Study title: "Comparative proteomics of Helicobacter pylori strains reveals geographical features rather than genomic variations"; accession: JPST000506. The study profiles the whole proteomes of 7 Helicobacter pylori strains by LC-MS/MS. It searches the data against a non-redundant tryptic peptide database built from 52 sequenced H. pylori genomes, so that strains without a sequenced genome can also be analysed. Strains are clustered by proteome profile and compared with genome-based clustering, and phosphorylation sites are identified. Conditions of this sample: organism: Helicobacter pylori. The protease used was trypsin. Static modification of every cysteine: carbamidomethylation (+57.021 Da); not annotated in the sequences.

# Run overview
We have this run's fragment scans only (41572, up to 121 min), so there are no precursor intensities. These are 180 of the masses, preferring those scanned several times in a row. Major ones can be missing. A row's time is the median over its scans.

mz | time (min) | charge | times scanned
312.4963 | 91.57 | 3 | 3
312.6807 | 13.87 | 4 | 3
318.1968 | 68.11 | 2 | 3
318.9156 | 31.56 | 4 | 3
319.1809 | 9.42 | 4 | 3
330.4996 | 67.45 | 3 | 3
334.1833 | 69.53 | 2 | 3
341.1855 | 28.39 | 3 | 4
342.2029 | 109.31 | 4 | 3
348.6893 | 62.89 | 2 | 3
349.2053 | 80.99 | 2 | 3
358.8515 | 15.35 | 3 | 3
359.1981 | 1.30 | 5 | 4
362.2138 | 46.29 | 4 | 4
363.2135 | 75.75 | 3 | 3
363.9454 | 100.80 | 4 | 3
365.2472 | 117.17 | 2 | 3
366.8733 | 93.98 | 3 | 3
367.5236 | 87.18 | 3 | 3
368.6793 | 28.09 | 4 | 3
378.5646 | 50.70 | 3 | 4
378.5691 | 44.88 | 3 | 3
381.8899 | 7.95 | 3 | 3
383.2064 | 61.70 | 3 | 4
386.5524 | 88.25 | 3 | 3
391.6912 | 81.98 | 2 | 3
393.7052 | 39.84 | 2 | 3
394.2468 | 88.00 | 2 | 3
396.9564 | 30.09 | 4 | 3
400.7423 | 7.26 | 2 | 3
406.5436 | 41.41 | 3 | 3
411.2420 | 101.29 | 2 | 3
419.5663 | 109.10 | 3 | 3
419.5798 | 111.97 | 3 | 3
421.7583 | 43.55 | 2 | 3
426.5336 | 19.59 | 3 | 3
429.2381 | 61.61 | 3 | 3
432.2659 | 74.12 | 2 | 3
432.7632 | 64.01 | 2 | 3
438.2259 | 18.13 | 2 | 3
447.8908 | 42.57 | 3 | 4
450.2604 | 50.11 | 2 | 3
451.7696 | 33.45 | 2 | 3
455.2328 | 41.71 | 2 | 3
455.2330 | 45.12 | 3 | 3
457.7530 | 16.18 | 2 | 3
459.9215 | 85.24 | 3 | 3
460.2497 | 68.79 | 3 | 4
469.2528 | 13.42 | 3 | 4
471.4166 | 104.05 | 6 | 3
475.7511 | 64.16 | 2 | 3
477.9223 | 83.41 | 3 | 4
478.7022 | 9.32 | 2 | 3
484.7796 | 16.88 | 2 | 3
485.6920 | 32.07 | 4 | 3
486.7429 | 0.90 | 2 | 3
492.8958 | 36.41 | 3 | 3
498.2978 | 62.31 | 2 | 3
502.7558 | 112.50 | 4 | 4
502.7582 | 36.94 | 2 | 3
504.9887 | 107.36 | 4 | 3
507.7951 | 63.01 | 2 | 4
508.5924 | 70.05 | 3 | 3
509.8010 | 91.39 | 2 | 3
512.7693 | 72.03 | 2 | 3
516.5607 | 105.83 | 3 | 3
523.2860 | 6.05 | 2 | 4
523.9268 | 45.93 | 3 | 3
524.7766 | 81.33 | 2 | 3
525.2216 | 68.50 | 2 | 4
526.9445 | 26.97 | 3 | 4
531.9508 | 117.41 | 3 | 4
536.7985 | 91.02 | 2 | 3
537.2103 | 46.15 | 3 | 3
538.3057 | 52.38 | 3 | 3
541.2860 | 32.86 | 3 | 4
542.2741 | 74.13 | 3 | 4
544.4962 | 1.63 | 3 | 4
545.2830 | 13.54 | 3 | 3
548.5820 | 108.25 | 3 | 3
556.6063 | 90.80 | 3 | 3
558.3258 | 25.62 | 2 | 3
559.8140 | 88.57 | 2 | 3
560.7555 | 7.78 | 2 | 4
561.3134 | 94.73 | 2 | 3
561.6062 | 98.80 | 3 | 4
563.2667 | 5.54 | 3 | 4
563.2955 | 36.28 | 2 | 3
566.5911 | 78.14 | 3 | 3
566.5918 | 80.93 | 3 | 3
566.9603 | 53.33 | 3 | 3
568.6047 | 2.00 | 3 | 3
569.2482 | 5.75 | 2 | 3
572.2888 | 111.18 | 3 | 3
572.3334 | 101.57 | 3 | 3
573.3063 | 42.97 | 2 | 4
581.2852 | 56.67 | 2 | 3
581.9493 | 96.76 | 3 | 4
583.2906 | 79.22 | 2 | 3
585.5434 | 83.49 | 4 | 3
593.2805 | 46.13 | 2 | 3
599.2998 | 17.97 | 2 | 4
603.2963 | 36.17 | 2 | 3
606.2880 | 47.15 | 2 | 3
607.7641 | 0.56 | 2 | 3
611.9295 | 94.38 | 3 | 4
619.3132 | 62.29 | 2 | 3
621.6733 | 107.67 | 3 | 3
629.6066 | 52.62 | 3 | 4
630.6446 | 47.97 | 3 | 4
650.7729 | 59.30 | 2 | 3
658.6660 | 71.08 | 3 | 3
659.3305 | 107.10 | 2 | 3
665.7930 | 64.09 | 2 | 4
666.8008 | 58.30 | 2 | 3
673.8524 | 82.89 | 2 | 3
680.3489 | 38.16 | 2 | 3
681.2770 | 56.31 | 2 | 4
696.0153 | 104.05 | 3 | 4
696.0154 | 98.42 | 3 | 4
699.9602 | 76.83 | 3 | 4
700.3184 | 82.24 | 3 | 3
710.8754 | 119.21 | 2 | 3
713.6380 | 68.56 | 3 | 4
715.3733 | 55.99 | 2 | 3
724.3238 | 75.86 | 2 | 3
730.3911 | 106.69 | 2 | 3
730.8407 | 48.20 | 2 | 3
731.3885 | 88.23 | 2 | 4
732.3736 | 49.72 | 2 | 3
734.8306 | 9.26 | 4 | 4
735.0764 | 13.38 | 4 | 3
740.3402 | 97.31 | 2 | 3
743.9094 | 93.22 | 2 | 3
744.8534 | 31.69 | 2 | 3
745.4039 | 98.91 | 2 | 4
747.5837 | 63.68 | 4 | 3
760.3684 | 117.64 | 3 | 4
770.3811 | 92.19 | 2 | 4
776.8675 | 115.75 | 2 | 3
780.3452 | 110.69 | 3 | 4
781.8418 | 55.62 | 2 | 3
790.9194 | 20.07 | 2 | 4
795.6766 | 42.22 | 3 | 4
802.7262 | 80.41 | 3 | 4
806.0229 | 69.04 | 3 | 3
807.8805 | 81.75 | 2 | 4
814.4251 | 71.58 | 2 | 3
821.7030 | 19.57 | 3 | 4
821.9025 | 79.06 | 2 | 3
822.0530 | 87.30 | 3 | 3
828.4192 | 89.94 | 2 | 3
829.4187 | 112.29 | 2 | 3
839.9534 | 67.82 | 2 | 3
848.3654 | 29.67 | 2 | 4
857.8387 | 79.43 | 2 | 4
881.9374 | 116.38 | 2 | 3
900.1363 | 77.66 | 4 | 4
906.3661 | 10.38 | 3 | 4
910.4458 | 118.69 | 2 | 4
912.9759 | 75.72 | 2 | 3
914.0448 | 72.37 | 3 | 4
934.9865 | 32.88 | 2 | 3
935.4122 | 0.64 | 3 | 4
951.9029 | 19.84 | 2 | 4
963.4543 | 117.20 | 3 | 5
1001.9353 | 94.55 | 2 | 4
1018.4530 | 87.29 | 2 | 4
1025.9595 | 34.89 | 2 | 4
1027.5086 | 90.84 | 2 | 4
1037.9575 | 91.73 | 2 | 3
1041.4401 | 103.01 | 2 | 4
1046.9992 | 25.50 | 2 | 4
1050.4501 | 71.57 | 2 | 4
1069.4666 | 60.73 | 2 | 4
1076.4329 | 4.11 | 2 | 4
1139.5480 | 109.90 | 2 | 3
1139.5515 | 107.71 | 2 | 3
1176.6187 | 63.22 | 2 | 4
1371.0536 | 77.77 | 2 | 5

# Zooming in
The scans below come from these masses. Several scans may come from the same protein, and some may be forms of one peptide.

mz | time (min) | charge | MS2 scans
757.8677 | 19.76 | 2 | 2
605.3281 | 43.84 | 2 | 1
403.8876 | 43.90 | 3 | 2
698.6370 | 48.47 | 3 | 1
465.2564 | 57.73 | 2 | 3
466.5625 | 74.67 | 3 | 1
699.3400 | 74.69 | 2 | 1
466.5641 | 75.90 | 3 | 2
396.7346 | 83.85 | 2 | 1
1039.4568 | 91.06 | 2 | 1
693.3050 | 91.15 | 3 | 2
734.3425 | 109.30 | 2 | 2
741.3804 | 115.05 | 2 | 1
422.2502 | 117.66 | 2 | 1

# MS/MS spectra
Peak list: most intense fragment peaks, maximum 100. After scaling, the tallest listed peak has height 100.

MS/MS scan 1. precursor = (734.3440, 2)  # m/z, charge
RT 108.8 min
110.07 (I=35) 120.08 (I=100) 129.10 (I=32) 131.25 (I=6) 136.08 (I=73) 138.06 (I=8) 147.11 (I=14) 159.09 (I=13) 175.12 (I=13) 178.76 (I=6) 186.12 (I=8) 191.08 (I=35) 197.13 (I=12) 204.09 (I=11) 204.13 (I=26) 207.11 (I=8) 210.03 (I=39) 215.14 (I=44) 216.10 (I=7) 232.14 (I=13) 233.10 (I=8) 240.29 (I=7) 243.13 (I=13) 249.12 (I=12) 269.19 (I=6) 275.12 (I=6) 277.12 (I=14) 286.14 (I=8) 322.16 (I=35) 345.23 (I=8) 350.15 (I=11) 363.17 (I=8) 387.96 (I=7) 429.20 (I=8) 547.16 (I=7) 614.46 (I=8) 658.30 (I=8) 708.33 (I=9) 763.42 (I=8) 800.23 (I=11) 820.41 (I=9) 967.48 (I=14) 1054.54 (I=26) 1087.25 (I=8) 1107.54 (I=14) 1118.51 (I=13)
Proposed peptide: no reliable match

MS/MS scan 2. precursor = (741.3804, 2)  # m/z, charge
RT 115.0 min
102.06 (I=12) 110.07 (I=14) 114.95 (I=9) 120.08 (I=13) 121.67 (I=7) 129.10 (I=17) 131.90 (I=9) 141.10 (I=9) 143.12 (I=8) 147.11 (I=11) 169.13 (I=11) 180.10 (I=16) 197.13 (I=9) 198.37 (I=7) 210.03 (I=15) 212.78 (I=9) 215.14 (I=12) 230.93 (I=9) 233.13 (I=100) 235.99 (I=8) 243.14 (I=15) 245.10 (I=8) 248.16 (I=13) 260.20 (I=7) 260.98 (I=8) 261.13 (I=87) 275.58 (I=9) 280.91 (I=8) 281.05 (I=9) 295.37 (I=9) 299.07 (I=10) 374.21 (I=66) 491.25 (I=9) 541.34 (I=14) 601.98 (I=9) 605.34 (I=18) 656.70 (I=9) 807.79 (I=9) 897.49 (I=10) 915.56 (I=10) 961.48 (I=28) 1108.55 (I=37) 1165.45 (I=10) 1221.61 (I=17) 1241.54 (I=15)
Proposed peptide: M(+15.99)ILFNQNPM(+15.99)ITK
Estimated confidence: 0.99
Protein: Poly E-rich protein (HG562_01865, A0AAE7P663)
Peak annotations:
- y1 +K, 147.11
- y2 +T, 248.16
- y5 +PM(+15.99)I, 605.34
- y8 +NQN, 961.48
- y9 +F, 1108.55
- b2 +M(+15.99)I, 261.13
- b3 +L, 374.21
- y1-18, 129.10
- y4-17, 491.25
- y5-64, 541.34
- y8-64, 897.49
- b2-64, 197.13
- a2, 233.13
- internal IT, 215.14
- internal PM(+15.99), 245.10
- imm. F, 120.08

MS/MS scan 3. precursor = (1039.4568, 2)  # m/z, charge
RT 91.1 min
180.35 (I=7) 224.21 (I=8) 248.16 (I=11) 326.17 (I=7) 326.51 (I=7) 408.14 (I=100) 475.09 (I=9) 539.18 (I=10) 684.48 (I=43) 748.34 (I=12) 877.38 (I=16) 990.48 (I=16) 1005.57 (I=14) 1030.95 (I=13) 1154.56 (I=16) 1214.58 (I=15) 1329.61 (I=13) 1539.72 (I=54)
Proposed peptide: YEDMPIDSHLEENQETK
Estimated confidence: 0.99
Protein: Replicative DNA helicase (A0A6F8EFF1)
Peak annotations:
- y2 +TK, 248.16
- y6, 748.34
- y7 +E, 877.38
- y8 +L, 990.48
- y10 +SH, 1214.58
- y11 +D, 1329.61
- y13 +PI, 1539.72
- b3 +YED, 408.14
- b4 +M, 539.18
- p-17^2, 1030.95
- internal PID, 326.17

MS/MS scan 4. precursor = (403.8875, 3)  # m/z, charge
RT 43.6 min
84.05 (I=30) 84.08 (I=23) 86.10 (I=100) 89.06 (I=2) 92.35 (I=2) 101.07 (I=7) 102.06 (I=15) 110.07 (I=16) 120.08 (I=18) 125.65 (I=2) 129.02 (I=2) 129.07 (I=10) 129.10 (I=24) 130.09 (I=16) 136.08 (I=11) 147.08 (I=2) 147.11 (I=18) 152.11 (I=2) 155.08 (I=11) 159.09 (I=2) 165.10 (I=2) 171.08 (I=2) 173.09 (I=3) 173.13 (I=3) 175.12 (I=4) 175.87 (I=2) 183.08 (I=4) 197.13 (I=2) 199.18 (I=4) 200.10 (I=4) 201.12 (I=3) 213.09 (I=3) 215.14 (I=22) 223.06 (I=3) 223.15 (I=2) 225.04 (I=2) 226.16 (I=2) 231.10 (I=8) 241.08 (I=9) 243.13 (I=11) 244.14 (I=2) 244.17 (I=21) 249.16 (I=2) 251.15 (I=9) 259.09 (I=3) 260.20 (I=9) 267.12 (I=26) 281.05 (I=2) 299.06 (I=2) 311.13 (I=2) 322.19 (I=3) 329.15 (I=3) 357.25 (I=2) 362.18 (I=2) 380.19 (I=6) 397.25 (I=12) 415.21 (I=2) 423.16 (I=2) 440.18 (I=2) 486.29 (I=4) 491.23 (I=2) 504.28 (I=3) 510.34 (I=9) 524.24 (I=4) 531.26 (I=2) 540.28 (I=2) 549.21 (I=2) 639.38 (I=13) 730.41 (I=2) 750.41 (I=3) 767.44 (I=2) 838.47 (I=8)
Proposed peptide: IEEAQELHLK
Estimated confidence: 0.99
Protein: Replicative DNA helicase (A0A6F8EFF1)
Peak annotations:
- y1 +K, 147.11
- y2 +L, 260.20
- y3 +H, 397.25
- y4 +L, 510.34
- y5 +E, 639.38
- y6 +Q, 767.44
- y7 +A, 838.47
- b2 +IE, 243.13
- y1-18, 129.10
- y1-17, 130.09
- y6-17, 750.41
- a2, 215.14
- internal AQ, 200.10
- internal LH-28, 223.15
- internal EE-28, 231.10
- internal EE-18, 241.08
- internal LH, 251.15
- internal EE, 259.09
- internal EAQ-18, 311.13
- internal EAQ, 329.15
- internal ELH, 380.19
- imm. E-18, 84.05
- imm. K-17, 84.08
- imm. L/I, 86.10
- imm. Q, 101.07
- imm. E, 102.06
- imm. H, 110.07

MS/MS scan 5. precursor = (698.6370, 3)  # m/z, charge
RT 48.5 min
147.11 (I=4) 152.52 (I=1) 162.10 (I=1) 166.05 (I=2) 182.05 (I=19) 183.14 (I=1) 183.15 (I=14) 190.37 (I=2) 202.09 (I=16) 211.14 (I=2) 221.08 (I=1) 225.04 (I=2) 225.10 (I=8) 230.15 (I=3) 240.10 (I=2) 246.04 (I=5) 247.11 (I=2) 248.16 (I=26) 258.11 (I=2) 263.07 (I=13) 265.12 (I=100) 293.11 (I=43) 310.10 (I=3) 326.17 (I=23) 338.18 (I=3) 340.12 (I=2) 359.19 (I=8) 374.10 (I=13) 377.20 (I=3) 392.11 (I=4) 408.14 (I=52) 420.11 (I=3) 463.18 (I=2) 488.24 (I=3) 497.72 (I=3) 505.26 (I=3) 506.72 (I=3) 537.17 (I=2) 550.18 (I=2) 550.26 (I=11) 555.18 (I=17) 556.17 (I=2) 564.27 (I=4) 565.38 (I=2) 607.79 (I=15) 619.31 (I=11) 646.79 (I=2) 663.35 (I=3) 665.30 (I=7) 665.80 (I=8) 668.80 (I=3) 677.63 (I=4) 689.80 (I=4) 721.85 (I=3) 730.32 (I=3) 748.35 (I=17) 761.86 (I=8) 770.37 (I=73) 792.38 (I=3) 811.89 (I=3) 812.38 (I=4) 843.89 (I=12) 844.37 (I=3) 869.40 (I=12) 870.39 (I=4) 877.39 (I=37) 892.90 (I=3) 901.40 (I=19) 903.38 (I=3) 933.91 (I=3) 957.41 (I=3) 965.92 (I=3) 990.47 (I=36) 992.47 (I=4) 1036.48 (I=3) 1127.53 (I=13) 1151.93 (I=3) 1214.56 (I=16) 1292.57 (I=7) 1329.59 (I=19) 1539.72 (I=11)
Against scan 3, the neutral mass is about 15.99 Da heavier. Shared peaks include that scan's b3, y2, y6, y7, y8, y10, y11 and y13. Moved by the same mass: scan 3's b4 to 555.18.
Proposed peptide: YEDM(+15.99)PIDSHLEENQETK
Estimated confidence: 0.99
Protein: Replicative DNA helicase (A0A6F8EFF1)
Peak annotations:
- y1 +K, 147.11
- y2 +T, 248.16
- y3 +E, 377.20
- y4 +Q, 505.26
- y5 +N, 619.31
- y6 +E, 748.35
- y7 +E, 877.39
- y8 +L, 990.47
- y9 +H, 1127.53
- y9^2, 564.27
- y10 +S, 1214.56
- y10^2, 607.79
- y11 +D, 1329.59
- y11^2, 665.30
- y12^2 +I, 721.85
- y13 +P, 1539.72
- y13^2, 770.37
- y14^2 +M(+15.99), 843.89
- y15^2 +D, 901.40
- y16^2 +E, 965.92
- b2 +YE, 293.11
- b3 +D, 408.14
- b4 +M(+15.99), 555.18
- y2-18, 230.15
- y3-18, 359.19
- y4-17, 488.24
- y13-17^2, 761.86
- y15-64^2, 869.40
- y16-17^2, 957.41
- b4-18, 537.17
- a2, 265.12
- internal PI-28, 183.15
- internal PI, 211.14
- internal SH, 225.10
- internal QE, 258.11
- internal DM(+15.99), 263.07
- internal PID, 326.17
- internal SHL, 338.18
- internal DSH, 340.12
- internal EDM(+15.99)-18, 374.10
- internal EDM(+15.99), 392.11
- internal PIDSH, 550.26
- internal PIDSHL, 663.35
- y11^2 M+1, 665.80

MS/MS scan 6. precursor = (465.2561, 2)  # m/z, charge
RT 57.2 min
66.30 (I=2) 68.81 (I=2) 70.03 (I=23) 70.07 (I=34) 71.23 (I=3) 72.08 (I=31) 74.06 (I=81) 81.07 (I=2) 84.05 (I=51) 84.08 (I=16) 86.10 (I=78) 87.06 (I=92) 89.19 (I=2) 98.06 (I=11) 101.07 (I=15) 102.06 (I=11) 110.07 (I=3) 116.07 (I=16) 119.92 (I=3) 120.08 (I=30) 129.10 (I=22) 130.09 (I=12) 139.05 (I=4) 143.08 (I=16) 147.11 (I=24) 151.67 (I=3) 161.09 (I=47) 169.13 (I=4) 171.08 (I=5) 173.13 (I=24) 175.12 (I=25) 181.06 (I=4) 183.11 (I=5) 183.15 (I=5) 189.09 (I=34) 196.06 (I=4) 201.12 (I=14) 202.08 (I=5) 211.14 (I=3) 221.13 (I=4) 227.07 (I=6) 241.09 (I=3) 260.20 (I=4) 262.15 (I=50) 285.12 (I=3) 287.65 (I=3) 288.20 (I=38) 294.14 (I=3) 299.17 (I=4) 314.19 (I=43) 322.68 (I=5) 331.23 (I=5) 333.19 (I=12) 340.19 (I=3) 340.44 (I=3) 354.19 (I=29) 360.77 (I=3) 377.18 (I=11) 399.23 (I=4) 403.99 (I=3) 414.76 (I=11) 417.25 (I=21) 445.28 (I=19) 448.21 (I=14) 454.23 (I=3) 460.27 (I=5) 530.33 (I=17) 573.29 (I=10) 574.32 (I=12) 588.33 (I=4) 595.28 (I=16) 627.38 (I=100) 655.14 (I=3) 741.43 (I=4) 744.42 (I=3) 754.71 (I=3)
Proposed peptide: TSNPLELR
Estimated confidence: 0.99
Protein: Poly E-rich protein (HG562_01865, A0AAE7P663)
Peak annotations:
- y1 +R, 175.12
- y2 +L, 288.20
- y3 +E, 417.25
- y4 +L, 530.33
- y5 +P, 627.38
- y5^2, 314.19
- y6 +N, 741.43
- b2 +TS, 189.09
- y3-18, 399.23
- b2-18, 171.08
- b3-18, 285.12
- a1, 74.06
- a2, 161.09
- internal PL-28, 183.15
- internal SN, 202.08
- internal PL, 211.14
- internal PLE, 340.19
- imm. P, 70.07
- imm. E-18, 84.05
- imm. L/I, 86.10
- imm. N, 87.06
- imm. E, 102.06

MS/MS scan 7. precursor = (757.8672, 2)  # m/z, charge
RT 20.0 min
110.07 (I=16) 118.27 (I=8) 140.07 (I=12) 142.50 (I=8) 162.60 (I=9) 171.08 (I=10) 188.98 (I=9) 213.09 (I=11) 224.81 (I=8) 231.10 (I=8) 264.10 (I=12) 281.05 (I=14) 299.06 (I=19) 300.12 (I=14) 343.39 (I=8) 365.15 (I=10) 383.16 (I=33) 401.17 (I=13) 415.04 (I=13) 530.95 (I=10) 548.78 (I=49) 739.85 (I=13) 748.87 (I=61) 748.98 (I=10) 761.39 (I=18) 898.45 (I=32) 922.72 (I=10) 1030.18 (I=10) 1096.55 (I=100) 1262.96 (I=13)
Proposed peptide: ETSTPTHENVLMR
Estimated confidence: 0.90
Protein: Magnesium transport protein CorA (corA, A0A1A9H9K1)
Peak annotations:
- y6, 761.39
- y7 +H, 898.45
- y9 +PT, 1096.55
- y9^2, 548.78
- b2 +ET, 231.10
- b2-18, 213.09
- b3-18, 300.12
- b4-18, 401.17
- p-18^2, 748.87
- imm. H, 110.07

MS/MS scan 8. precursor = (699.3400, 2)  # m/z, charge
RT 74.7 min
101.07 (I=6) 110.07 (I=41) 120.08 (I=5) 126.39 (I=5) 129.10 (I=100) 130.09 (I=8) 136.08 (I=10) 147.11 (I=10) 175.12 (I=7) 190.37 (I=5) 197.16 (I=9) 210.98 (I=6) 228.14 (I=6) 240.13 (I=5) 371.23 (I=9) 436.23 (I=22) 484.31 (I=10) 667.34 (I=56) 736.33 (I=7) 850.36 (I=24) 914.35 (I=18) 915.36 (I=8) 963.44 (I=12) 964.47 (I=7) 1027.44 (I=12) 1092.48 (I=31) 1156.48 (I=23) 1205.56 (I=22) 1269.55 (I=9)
Proposed peptide: KLELSM(+15.99)EDFNR
Estimated confidence: 0.99
Protein: Poly E-rich protein (HG562_01865, A0AAE7P663)
Peak annotations:
- y1 +R, 175.12
- y3 +FN, 436.23
- y8, 1027.44
- y9 +E, 1156.48
- b3 +KLE, 371.23
- b4 +L, 484.31
- y7-64, 850.36
- b9-17, 1092.48
- b10-18, 1205.56
- p-64^2, 667.34
- imm. F, 120.08

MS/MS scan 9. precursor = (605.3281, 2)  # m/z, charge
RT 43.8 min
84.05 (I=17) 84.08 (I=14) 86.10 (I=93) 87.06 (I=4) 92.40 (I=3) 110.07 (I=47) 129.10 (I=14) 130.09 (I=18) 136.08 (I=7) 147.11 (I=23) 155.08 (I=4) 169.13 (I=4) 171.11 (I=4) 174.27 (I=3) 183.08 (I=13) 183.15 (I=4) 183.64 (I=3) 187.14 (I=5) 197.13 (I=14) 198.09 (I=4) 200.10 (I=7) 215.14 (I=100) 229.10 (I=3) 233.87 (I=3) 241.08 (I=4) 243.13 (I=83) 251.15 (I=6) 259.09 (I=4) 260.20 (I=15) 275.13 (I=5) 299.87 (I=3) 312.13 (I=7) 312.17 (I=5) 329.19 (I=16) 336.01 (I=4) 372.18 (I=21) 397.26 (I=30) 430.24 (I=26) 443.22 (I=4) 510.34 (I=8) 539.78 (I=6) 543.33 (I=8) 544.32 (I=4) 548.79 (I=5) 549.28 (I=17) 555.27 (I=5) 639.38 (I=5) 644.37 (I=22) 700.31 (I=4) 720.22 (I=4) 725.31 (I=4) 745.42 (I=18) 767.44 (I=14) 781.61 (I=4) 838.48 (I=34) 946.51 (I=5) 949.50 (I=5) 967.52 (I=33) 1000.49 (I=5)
The same neutral mass as scan 4, at another charge and at about the same time. Shared peaks include scan 4's b2, y1, y2, y3, y4, y5, y6 and y7.
Proposed peptide: IEEAQELHLK
Estimated confidence: 0.99
Protein: Replicative DNA helicase (A0A6F8EFF1)
Peak annotations:
- y1 +K, 147.11
- y2 +L, 260.20
- y3 +H, 397.26
- y4 +L, 510.34
- y5 +E, 639.38
- y6 +Q, 767.44
- y7 +A, 838.48
- y8 +E, 967.52
- y9^2 +E, 548.79
- b2 +IE, 243.13
- b3 +E, 372.18
- b4 +A, 443.22
- b6 +QE, 700.31
- y1-18, 129.10
- y1-17, 130.09
- y8-18, 949.50
- y9-18^2, 539.78
- a2, 215.14
- internal AQ, 200.10
- internal EE-18, 241.08
- internal LH, 251.15
- internal EE, 259.09
- imm. E-18, 84.05
- imm. K-17, 84.08
- imm. L/I, 86.10
- imm. H, 110.07
Likely co-fragmented peptide: IGGGTGPADGTNATTITPGR (3+, m/z 605.30): b2 171.11, y3 329.19, y4 430.24, y5 543.33, y6 644.37, y7 745.42

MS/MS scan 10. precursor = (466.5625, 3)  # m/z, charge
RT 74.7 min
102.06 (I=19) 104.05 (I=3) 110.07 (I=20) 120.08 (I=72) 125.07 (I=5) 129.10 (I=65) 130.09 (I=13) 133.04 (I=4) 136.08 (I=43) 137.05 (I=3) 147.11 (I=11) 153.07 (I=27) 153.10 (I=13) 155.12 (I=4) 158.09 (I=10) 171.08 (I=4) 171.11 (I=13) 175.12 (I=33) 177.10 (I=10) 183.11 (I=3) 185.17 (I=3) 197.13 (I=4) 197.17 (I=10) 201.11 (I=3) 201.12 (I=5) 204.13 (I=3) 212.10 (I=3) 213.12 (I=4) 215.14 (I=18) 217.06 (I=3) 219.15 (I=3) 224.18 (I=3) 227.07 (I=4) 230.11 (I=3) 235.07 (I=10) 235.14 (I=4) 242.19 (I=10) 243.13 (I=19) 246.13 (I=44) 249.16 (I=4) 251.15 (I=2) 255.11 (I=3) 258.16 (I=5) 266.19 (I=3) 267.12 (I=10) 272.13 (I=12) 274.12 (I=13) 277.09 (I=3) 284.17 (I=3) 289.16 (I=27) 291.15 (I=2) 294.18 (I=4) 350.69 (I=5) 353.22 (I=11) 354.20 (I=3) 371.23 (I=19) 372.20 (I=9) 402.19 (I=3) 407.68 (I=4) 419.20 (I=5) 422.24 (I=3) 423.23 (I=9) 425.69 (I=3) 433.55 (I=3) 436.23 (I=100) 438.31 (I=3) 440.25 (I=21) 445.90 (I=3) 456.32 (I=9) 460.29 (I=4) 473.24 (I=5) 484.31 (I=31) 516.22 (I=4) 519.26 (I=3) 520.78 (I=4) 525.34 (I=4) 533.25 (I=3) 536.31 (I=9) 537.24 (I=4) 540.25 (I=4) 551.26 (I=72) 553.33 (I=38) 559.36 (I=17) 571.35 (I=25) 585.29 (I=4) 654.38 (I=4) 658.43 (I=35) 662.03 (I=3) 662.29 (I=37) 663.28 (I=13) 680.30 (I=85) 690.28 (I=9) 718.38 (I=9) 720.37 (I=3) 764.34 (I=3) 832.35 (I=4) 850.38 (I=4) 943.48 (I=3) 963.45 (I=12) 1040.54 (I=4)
The same neutral mass as scan 8, at another charge and at about the same time. Recurring here: that scan's b3, b4, y1 and y3.
Proposed peptide: KLELSM(+15.99)EDFNR
Estimated confidence: 0.99
Protein: Poly E-rich protein (HG562_01865, A0AAE7P663)
Peak annotations:
- y1 +R, 175.12
- y2 +N, 289.16
- y3 +F, 436.23
- y4 +D, 551.26
- y5 +E, 680.30
- b2 +KL, 242.19
- b3 +E, 371.23
- b4 +L, 484.31
- b5 +S, 571.35
- b6 +M(+15.99), 718.38
- y1-17, 158.09
- y2-17, 272.13
- y3-17, 419.20
- y4-18, 533.25
- y5-18, 662.29
- y8-64, 963.45
- b2-18, 224.18
- b3-18, 353.22
- b3-17, 354.20
- b5-18, 553.33
- b6-64, 654.38
- b6-18^2, 350.69
- a4, 456.32
- internal LS-18, 183.11
- internal LS, 201.12
- internal LE-28, 215.14
- internal SM(+15.99)-18, 217.06
- internal SM(+15.99), 235.07
- internal LE, 243.13
- internal M(+15.99)E, 277.09
- imm. E, 102.06
- imm. M, 104.05
- imm. F, 120.08

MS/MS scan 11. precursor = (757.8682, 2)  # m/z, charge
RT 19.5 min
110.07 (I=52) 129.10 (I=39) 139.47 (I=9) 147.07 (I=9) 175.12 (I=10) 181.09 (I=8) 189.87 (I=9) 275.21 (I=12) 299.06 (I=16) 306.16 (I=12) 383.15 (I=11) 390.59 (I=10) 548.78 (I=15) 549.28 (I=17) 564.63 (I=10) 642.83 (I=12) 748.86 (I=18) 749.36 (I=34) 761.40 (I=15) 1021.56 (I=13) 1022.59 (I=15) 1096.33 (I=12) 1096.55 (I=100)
Same precursor as scan 7. The peaks in common include that scan's y6, y9 and y9^2.
Proposed peptide: ETSTPTHENVLMR
Estimated confidence: 0.90
Protein: Magnesium transport protein CorA (corA, A0A1A9H9K1)
Peak annotations:
- y1 +R, 175.12
- y2 +M, 306.16
- y6, 761.40
- y9 +PTH, 1096.55
- y9^2, 548.78
- y11^2 +ST, 642.83
- p-18^2, 748.86
- p-17^2, 749.36
- imm. H, 110.07
- y9^2 M+1, 549.28

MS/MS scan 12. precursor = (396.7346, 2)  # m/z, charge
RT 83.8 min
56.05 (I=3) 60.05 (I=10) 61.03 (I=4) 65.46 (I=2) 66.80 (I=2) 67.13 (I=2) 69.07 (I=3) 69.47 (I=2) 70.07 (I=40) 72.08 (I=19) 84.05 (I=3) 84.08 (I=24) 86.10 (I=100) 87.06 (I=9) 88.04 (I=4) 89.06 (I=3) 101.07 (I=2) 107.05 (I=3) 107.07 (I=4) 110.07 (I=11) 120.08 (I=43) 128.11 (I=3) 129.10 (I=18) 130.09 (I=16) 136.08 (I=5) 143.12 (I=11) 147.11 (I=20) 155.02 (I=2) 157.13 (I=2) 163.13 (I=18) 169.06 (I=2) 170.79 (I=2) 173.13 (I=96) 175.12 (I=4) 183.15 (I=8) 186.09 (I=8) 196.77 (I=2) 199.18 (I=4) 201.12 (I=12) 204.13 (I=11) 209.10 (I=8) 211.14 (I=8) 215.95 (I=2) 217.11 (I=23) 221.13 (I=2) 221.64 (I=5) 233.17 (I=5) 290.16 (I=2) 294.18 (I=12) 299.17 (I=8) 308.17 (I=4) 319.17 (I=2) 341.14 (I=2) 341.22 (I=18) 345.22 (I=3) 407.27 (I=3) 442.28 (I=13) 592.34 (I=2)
Proposed peptide: SIGQIFK
Estimated confidence: 0.85
Protein: Cag pathogenicity island protein (BB406_05465, A0AAE5NYE0)
Peak annotations:
- y1 +K, 147.11
- y2 +F, 294.18
- y3 +I, 407.27
- y5 +GQ, 592.34
- b2 +SI, 201.12
- y1-18, 129.10
- y1-17, 130.09
- a1, 60.05
- a2, 173.13
- internal GQ, 186.09
- internal IGQ, 299.17
- imm. Q-17, 84.05
- imm. K-17, 84.08
- imm. L/I, 86.10
- imm. Q, 101.07
- imm. F, 120.08

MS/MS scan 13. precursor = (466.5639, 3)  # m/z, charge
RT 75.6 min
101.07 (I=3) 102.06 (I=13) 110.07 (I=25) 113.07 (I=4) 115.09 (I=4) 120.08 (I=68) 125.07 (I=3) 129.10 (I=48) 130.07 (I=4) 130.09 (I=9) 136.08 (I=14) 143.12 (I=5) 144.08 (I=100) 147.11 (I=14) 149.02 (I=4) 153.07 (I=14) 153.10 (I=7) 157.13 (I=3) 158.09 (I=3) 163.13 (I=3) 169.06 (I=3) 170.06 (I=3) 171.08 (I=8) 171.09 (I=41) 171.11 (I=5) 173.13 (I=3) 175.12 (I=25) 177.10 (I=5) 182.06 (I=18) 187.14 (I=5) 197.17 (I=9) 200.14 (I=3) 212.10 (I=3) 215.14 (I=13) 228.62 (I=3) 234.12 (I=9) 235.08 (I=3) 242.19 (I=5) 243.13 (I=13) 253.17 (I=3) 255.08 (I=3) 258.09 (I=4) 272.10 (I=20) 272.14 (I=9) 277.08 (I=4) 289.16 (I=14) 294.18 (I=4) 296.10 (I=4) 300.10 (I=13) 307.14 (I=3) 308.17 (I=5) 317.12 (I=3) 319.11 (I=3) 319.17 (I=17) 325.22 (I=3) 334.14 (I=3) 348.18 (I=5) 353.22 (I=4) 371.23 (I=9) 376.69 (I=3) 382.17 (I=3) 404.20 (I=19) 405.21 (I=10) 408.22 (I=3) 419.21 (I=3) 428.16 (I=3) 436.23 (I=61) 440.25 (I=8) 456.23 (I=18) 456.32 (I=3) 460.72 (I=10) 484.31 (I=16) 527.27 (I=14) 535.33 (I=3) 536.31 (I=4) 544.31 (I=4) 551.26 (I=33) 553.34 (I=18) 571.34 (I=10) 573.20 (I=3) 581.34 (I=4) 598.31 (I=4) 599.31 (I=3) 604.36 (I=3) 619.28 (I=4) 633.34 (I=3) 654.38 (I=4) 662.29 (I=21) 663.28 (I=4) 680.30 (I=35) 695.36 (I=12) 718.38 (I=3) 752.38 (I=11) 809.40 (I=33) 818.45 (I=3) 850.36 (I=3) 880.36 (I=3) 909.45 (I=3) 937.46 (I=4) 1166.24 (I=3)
Same precursor as scan 10. Recurring here: that scan's b4, b5, b6, y1, y2, y3, y4 and y5.
Proposed peptide: KLELSM(+15.99)EDFNR
Estimated confidence: 0.99
Protein: Poly E-rich protein (HG562_01865, A0AAE7P663)
Peak annotations:
- y1 +R, 175.12
- y2 +N, 289.16
- y3 +F, 436.23
- y4 +D, 551.26
- y5 +E, 680.30
- b2 +KL, 242.19
- b3 +E, 371.23
- b4 +L, 484.31
- b5 +S, 571.34
- b6 +M(+15.99), 718.38
- y1-17, 158.09
- y2-17, 272.14
- y3-17, 419.21
- y5-18, 662.29
- y5-17, 663.28
- b3-18, 353.22
- b5-18, 553.34
- b6-64, 654.38
- a4, 456.32
- imm. E, 102.06
- imm. F, 120.08

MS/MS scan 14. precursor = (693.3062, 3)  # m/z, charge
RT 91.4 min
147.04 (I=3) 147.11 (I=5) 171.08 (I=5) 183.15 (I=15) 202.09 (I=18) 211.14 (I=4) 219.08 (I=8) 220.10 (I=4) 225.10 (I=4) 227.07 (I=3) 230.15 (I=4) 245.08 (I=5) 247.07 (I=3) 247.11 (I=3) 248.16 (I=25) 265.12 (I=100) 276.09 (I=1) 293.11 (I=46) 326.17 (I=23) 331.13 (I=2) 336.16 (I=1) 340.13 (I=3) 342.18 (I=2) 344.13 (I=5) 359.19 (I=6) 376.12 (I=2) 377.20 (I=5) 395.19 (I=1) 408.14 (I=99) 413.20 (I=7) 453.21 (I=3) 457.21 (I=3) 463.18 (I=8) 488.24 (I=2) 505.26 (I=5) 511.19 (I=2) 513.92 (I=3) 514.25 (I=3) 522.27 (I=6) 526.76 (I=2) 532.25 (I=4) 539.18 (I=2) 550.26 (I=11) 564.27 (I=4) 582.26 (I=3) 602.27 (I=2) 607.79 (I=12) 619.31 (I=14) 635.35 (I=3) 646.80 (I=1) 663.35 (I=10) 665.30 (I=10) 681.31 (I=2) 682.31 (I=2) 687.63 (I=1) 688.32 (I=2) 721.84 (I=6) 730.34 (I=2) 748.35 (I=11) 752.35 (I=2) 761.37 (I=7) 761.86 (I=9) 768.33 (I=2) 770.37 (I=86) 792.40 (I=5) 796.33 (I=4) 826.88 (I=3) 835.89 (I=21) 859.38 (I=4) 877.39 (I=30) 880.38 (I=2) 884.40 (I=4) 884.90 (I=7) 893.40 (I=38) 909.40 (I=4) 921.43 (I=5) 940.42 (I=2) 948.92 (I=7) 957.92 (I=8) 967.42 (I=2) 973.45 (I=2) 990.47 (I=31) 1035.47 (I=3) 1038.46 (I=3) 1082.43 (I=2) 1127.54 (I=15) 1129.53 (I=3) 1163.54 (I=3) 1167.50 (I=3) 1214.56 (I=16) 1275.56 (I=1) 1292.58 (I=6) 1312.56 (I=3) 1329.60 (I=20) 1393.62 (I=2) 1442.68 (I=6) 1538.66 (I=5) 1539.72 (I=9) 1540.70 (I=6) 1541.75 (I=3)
Same neutral mass as scan 3, at another charge and at about the same time. Shared peaks include scan 3's b4, y2, y6, y7, y8, y10, y11 and y13.
Proposed peptide: YEDMPIDSHLEENQETK
Estimated confidence: 0.99
Protein: Replicative DNA helicase (A0A6F8EFF1)
Peak annotations:
- y1 +K, 147.11
- y2 +T, 248.16
- y3 +E, 377.20
- y4 +Q, 505.26
- y5 +N, 619.31
- y6 +E, 748.35
- y7 +E, 877.39
- y8 +L, 990.47
- y9 +H, 1127.54
- y9^2, 564.27
- y10 +S, 1214.56
- y10^2, 607.79
- y11 +D, 1329.60
- y11^2, 665.30
- y12 +I, 1442.68
- y12^2, 721.84
- y13 +P, 1539.72
- y13^2, 770.37
- y14^2 +M, 835.89
- y15^2 +D, 893.40
- y16^2 +E, 957.92
- b2 +YE, 293.11
- b3 +D, 408.14
- b4 +M, 539.18
- y2-18, 230.15
- y3-18, 359.19
- y4-17, 488.24
- y5-17, 602.27
- y6-18, 730.34
- y7-18, 859.38
- y8-17, 973.45
- y13-18^2, 761.37
- y13-17^2, 761.86
- y14-18^2, 826.88
- y15-18^2, 884.40
- y15-17^2, 884.90
- y16-18^2, 948.92
- b11-18, 1312.56
- a2, 265.12
- a4, 511.19
- p-17^3, 687.63
- internal PI-28, 183.15
- internal PI, 211.14
- internal DM-28, 219.08
- internal SH, 225.10
- internal ED-18, 227.07
- internal ED, 245.08
- internal DM, 247.07
- internal PID, 326.17
- internal DSH, 340.13
- internal MPI, 342.18
- internal DMP, 344.13
- internal EDM, 376.12
- internal PIDS, 413.20
- internal IDSH, 453.21
- internal DMPI, 457.21
- internal PIDSH, 550.26
- internal PIDSHL, 663.35

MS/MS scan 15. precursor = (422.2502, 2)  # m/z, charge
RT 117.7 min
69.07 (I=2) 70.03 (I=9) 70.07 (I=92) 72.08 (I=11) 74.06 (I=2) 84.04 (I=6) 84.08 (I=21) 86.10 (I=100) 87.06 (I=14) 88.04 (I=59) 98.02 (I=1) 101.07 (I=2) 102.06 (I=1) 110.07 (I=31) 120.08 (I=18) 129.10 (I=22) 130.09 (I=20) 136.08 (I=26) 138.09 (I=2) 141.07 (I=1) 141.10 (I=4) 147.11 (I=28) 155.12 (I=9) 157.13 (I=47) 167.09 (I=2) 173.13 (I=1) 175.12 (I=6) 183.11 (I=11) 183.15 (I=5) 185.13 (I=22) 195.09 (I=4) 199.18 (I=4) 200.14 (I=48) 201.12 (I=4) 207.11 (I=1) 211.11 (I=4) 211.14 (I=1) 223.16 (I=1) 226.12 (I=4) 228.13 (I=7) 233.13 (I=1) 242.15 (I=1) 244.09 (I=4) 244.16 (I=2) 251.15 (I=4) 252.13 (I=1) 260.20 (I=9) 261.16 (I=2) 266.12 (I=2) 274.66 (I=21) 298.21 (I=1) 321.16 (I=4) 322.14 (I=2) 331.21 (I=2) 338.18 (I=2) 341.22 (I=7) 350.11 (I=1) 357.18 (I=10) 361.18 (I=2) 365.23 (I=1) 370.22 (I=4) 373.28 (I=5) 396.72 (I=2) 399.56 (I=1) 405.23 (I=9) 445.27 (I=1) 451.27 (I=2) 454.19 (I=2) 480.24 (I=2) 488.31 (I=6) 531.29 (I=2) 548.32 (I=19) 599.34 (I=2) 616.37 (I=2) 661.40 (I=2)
Proposed peptide: NLQDLLK
Estimated confidence: 0.75
Next best: NLQDLIK (0.20)
Protein: Poly E-rich protein (HG562_01865, A0AAE7P663)
Peak annotations (first sequence):
- y1 +K, 147.11
- y2 +L, 260.20
- y3 +L, 373.28
- y4 +D, 488.31
- y5 +Q, 616.37
- y6^2 +L, 365.23
- b2 +NL, 228.13
- y1-18, 129.10
- y1-17, 130.09
- y5-17, 599.34
- b2-17, 211.11
- b3-18, 338.18
- b4-17, 454.19
- a1, 87.06
- a2, 200.14
- internal LQD, 357.18
- imm. Q-17, 84.04
- imm. K-17, 84.08
- imm. L/I, 86.10
- imm. D, 88.04
- imm. Q, 101.07

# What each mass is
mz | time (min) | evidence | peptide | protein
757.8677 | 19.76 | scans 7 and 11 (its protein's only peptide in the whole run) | ETSTPTHENVLMR | corA (rests on one peptide)
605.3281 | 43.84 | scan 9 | IEEAQELHLK | Replicative DNA helicase (A0A6F8EFF1)
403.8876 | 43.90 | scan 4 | IEEAQELHLK | Replicative DNA helicase (A0A6F8EFF1)
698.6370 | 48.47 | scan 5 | YEDM(+15.99)PIDSHLEENQETK | Replicative DNA helicase (A0A6F8EFF1)
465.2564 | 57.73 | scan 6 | TSNPLELR | Poly E-rich protein (A0AAE7P663)
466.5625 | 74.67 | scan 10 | KLELSM(+15.99)EDFNR | Poly E-rich protein (A0AAE7P663)
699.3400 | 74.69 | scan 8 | KLELSM(+15.99)EDFNR | Poly E-rich protein (A0AAE7P663)
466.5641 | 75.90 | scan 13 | KLELSM(+15.99)EDFNR | Poly E-rich protein (A0AAE7P663)
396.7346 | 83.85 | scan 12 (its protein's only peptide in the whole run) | SIGQIFK | Cag pathogenicity island protein (A0AAE5NYE0) (rests on one peptide)
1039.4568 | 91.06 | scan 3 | YEDMPIDSHLEENQETK | Replicative DNA helicase (A0A6F8EFF1)
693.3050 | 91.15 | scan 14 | YEDMPIDSHLEENQETK | Replicative DNA helicase (A0A6F8EFF1)
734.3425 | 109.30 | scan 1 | unlabelled | -
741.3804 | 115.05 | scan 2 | M(+15.99)ILFNQNPM(+15.99)ITK | Poly E-rich protein (A0AAE7P663)
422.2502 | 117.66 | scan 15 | NLQDLLK (I or L uncertain) | Poly E-rich protein (A0AAE7P663)

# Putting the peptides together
- Scans 2, 6, 8, 10, 13 and 15: 4 peptides of Poly E-rich protein (HG562_01865, A0AAE7P663). These scans cover residues 3-14, 22-32, 522-529 and 531-537 of its 566 residues.
- Scans 3, 4, 5, 9 and 14: 2 peptides of Replicative DNA helicase (A0A6F8EFF1). These scans cover residues 412-421 and 464-480 of its 488 residues.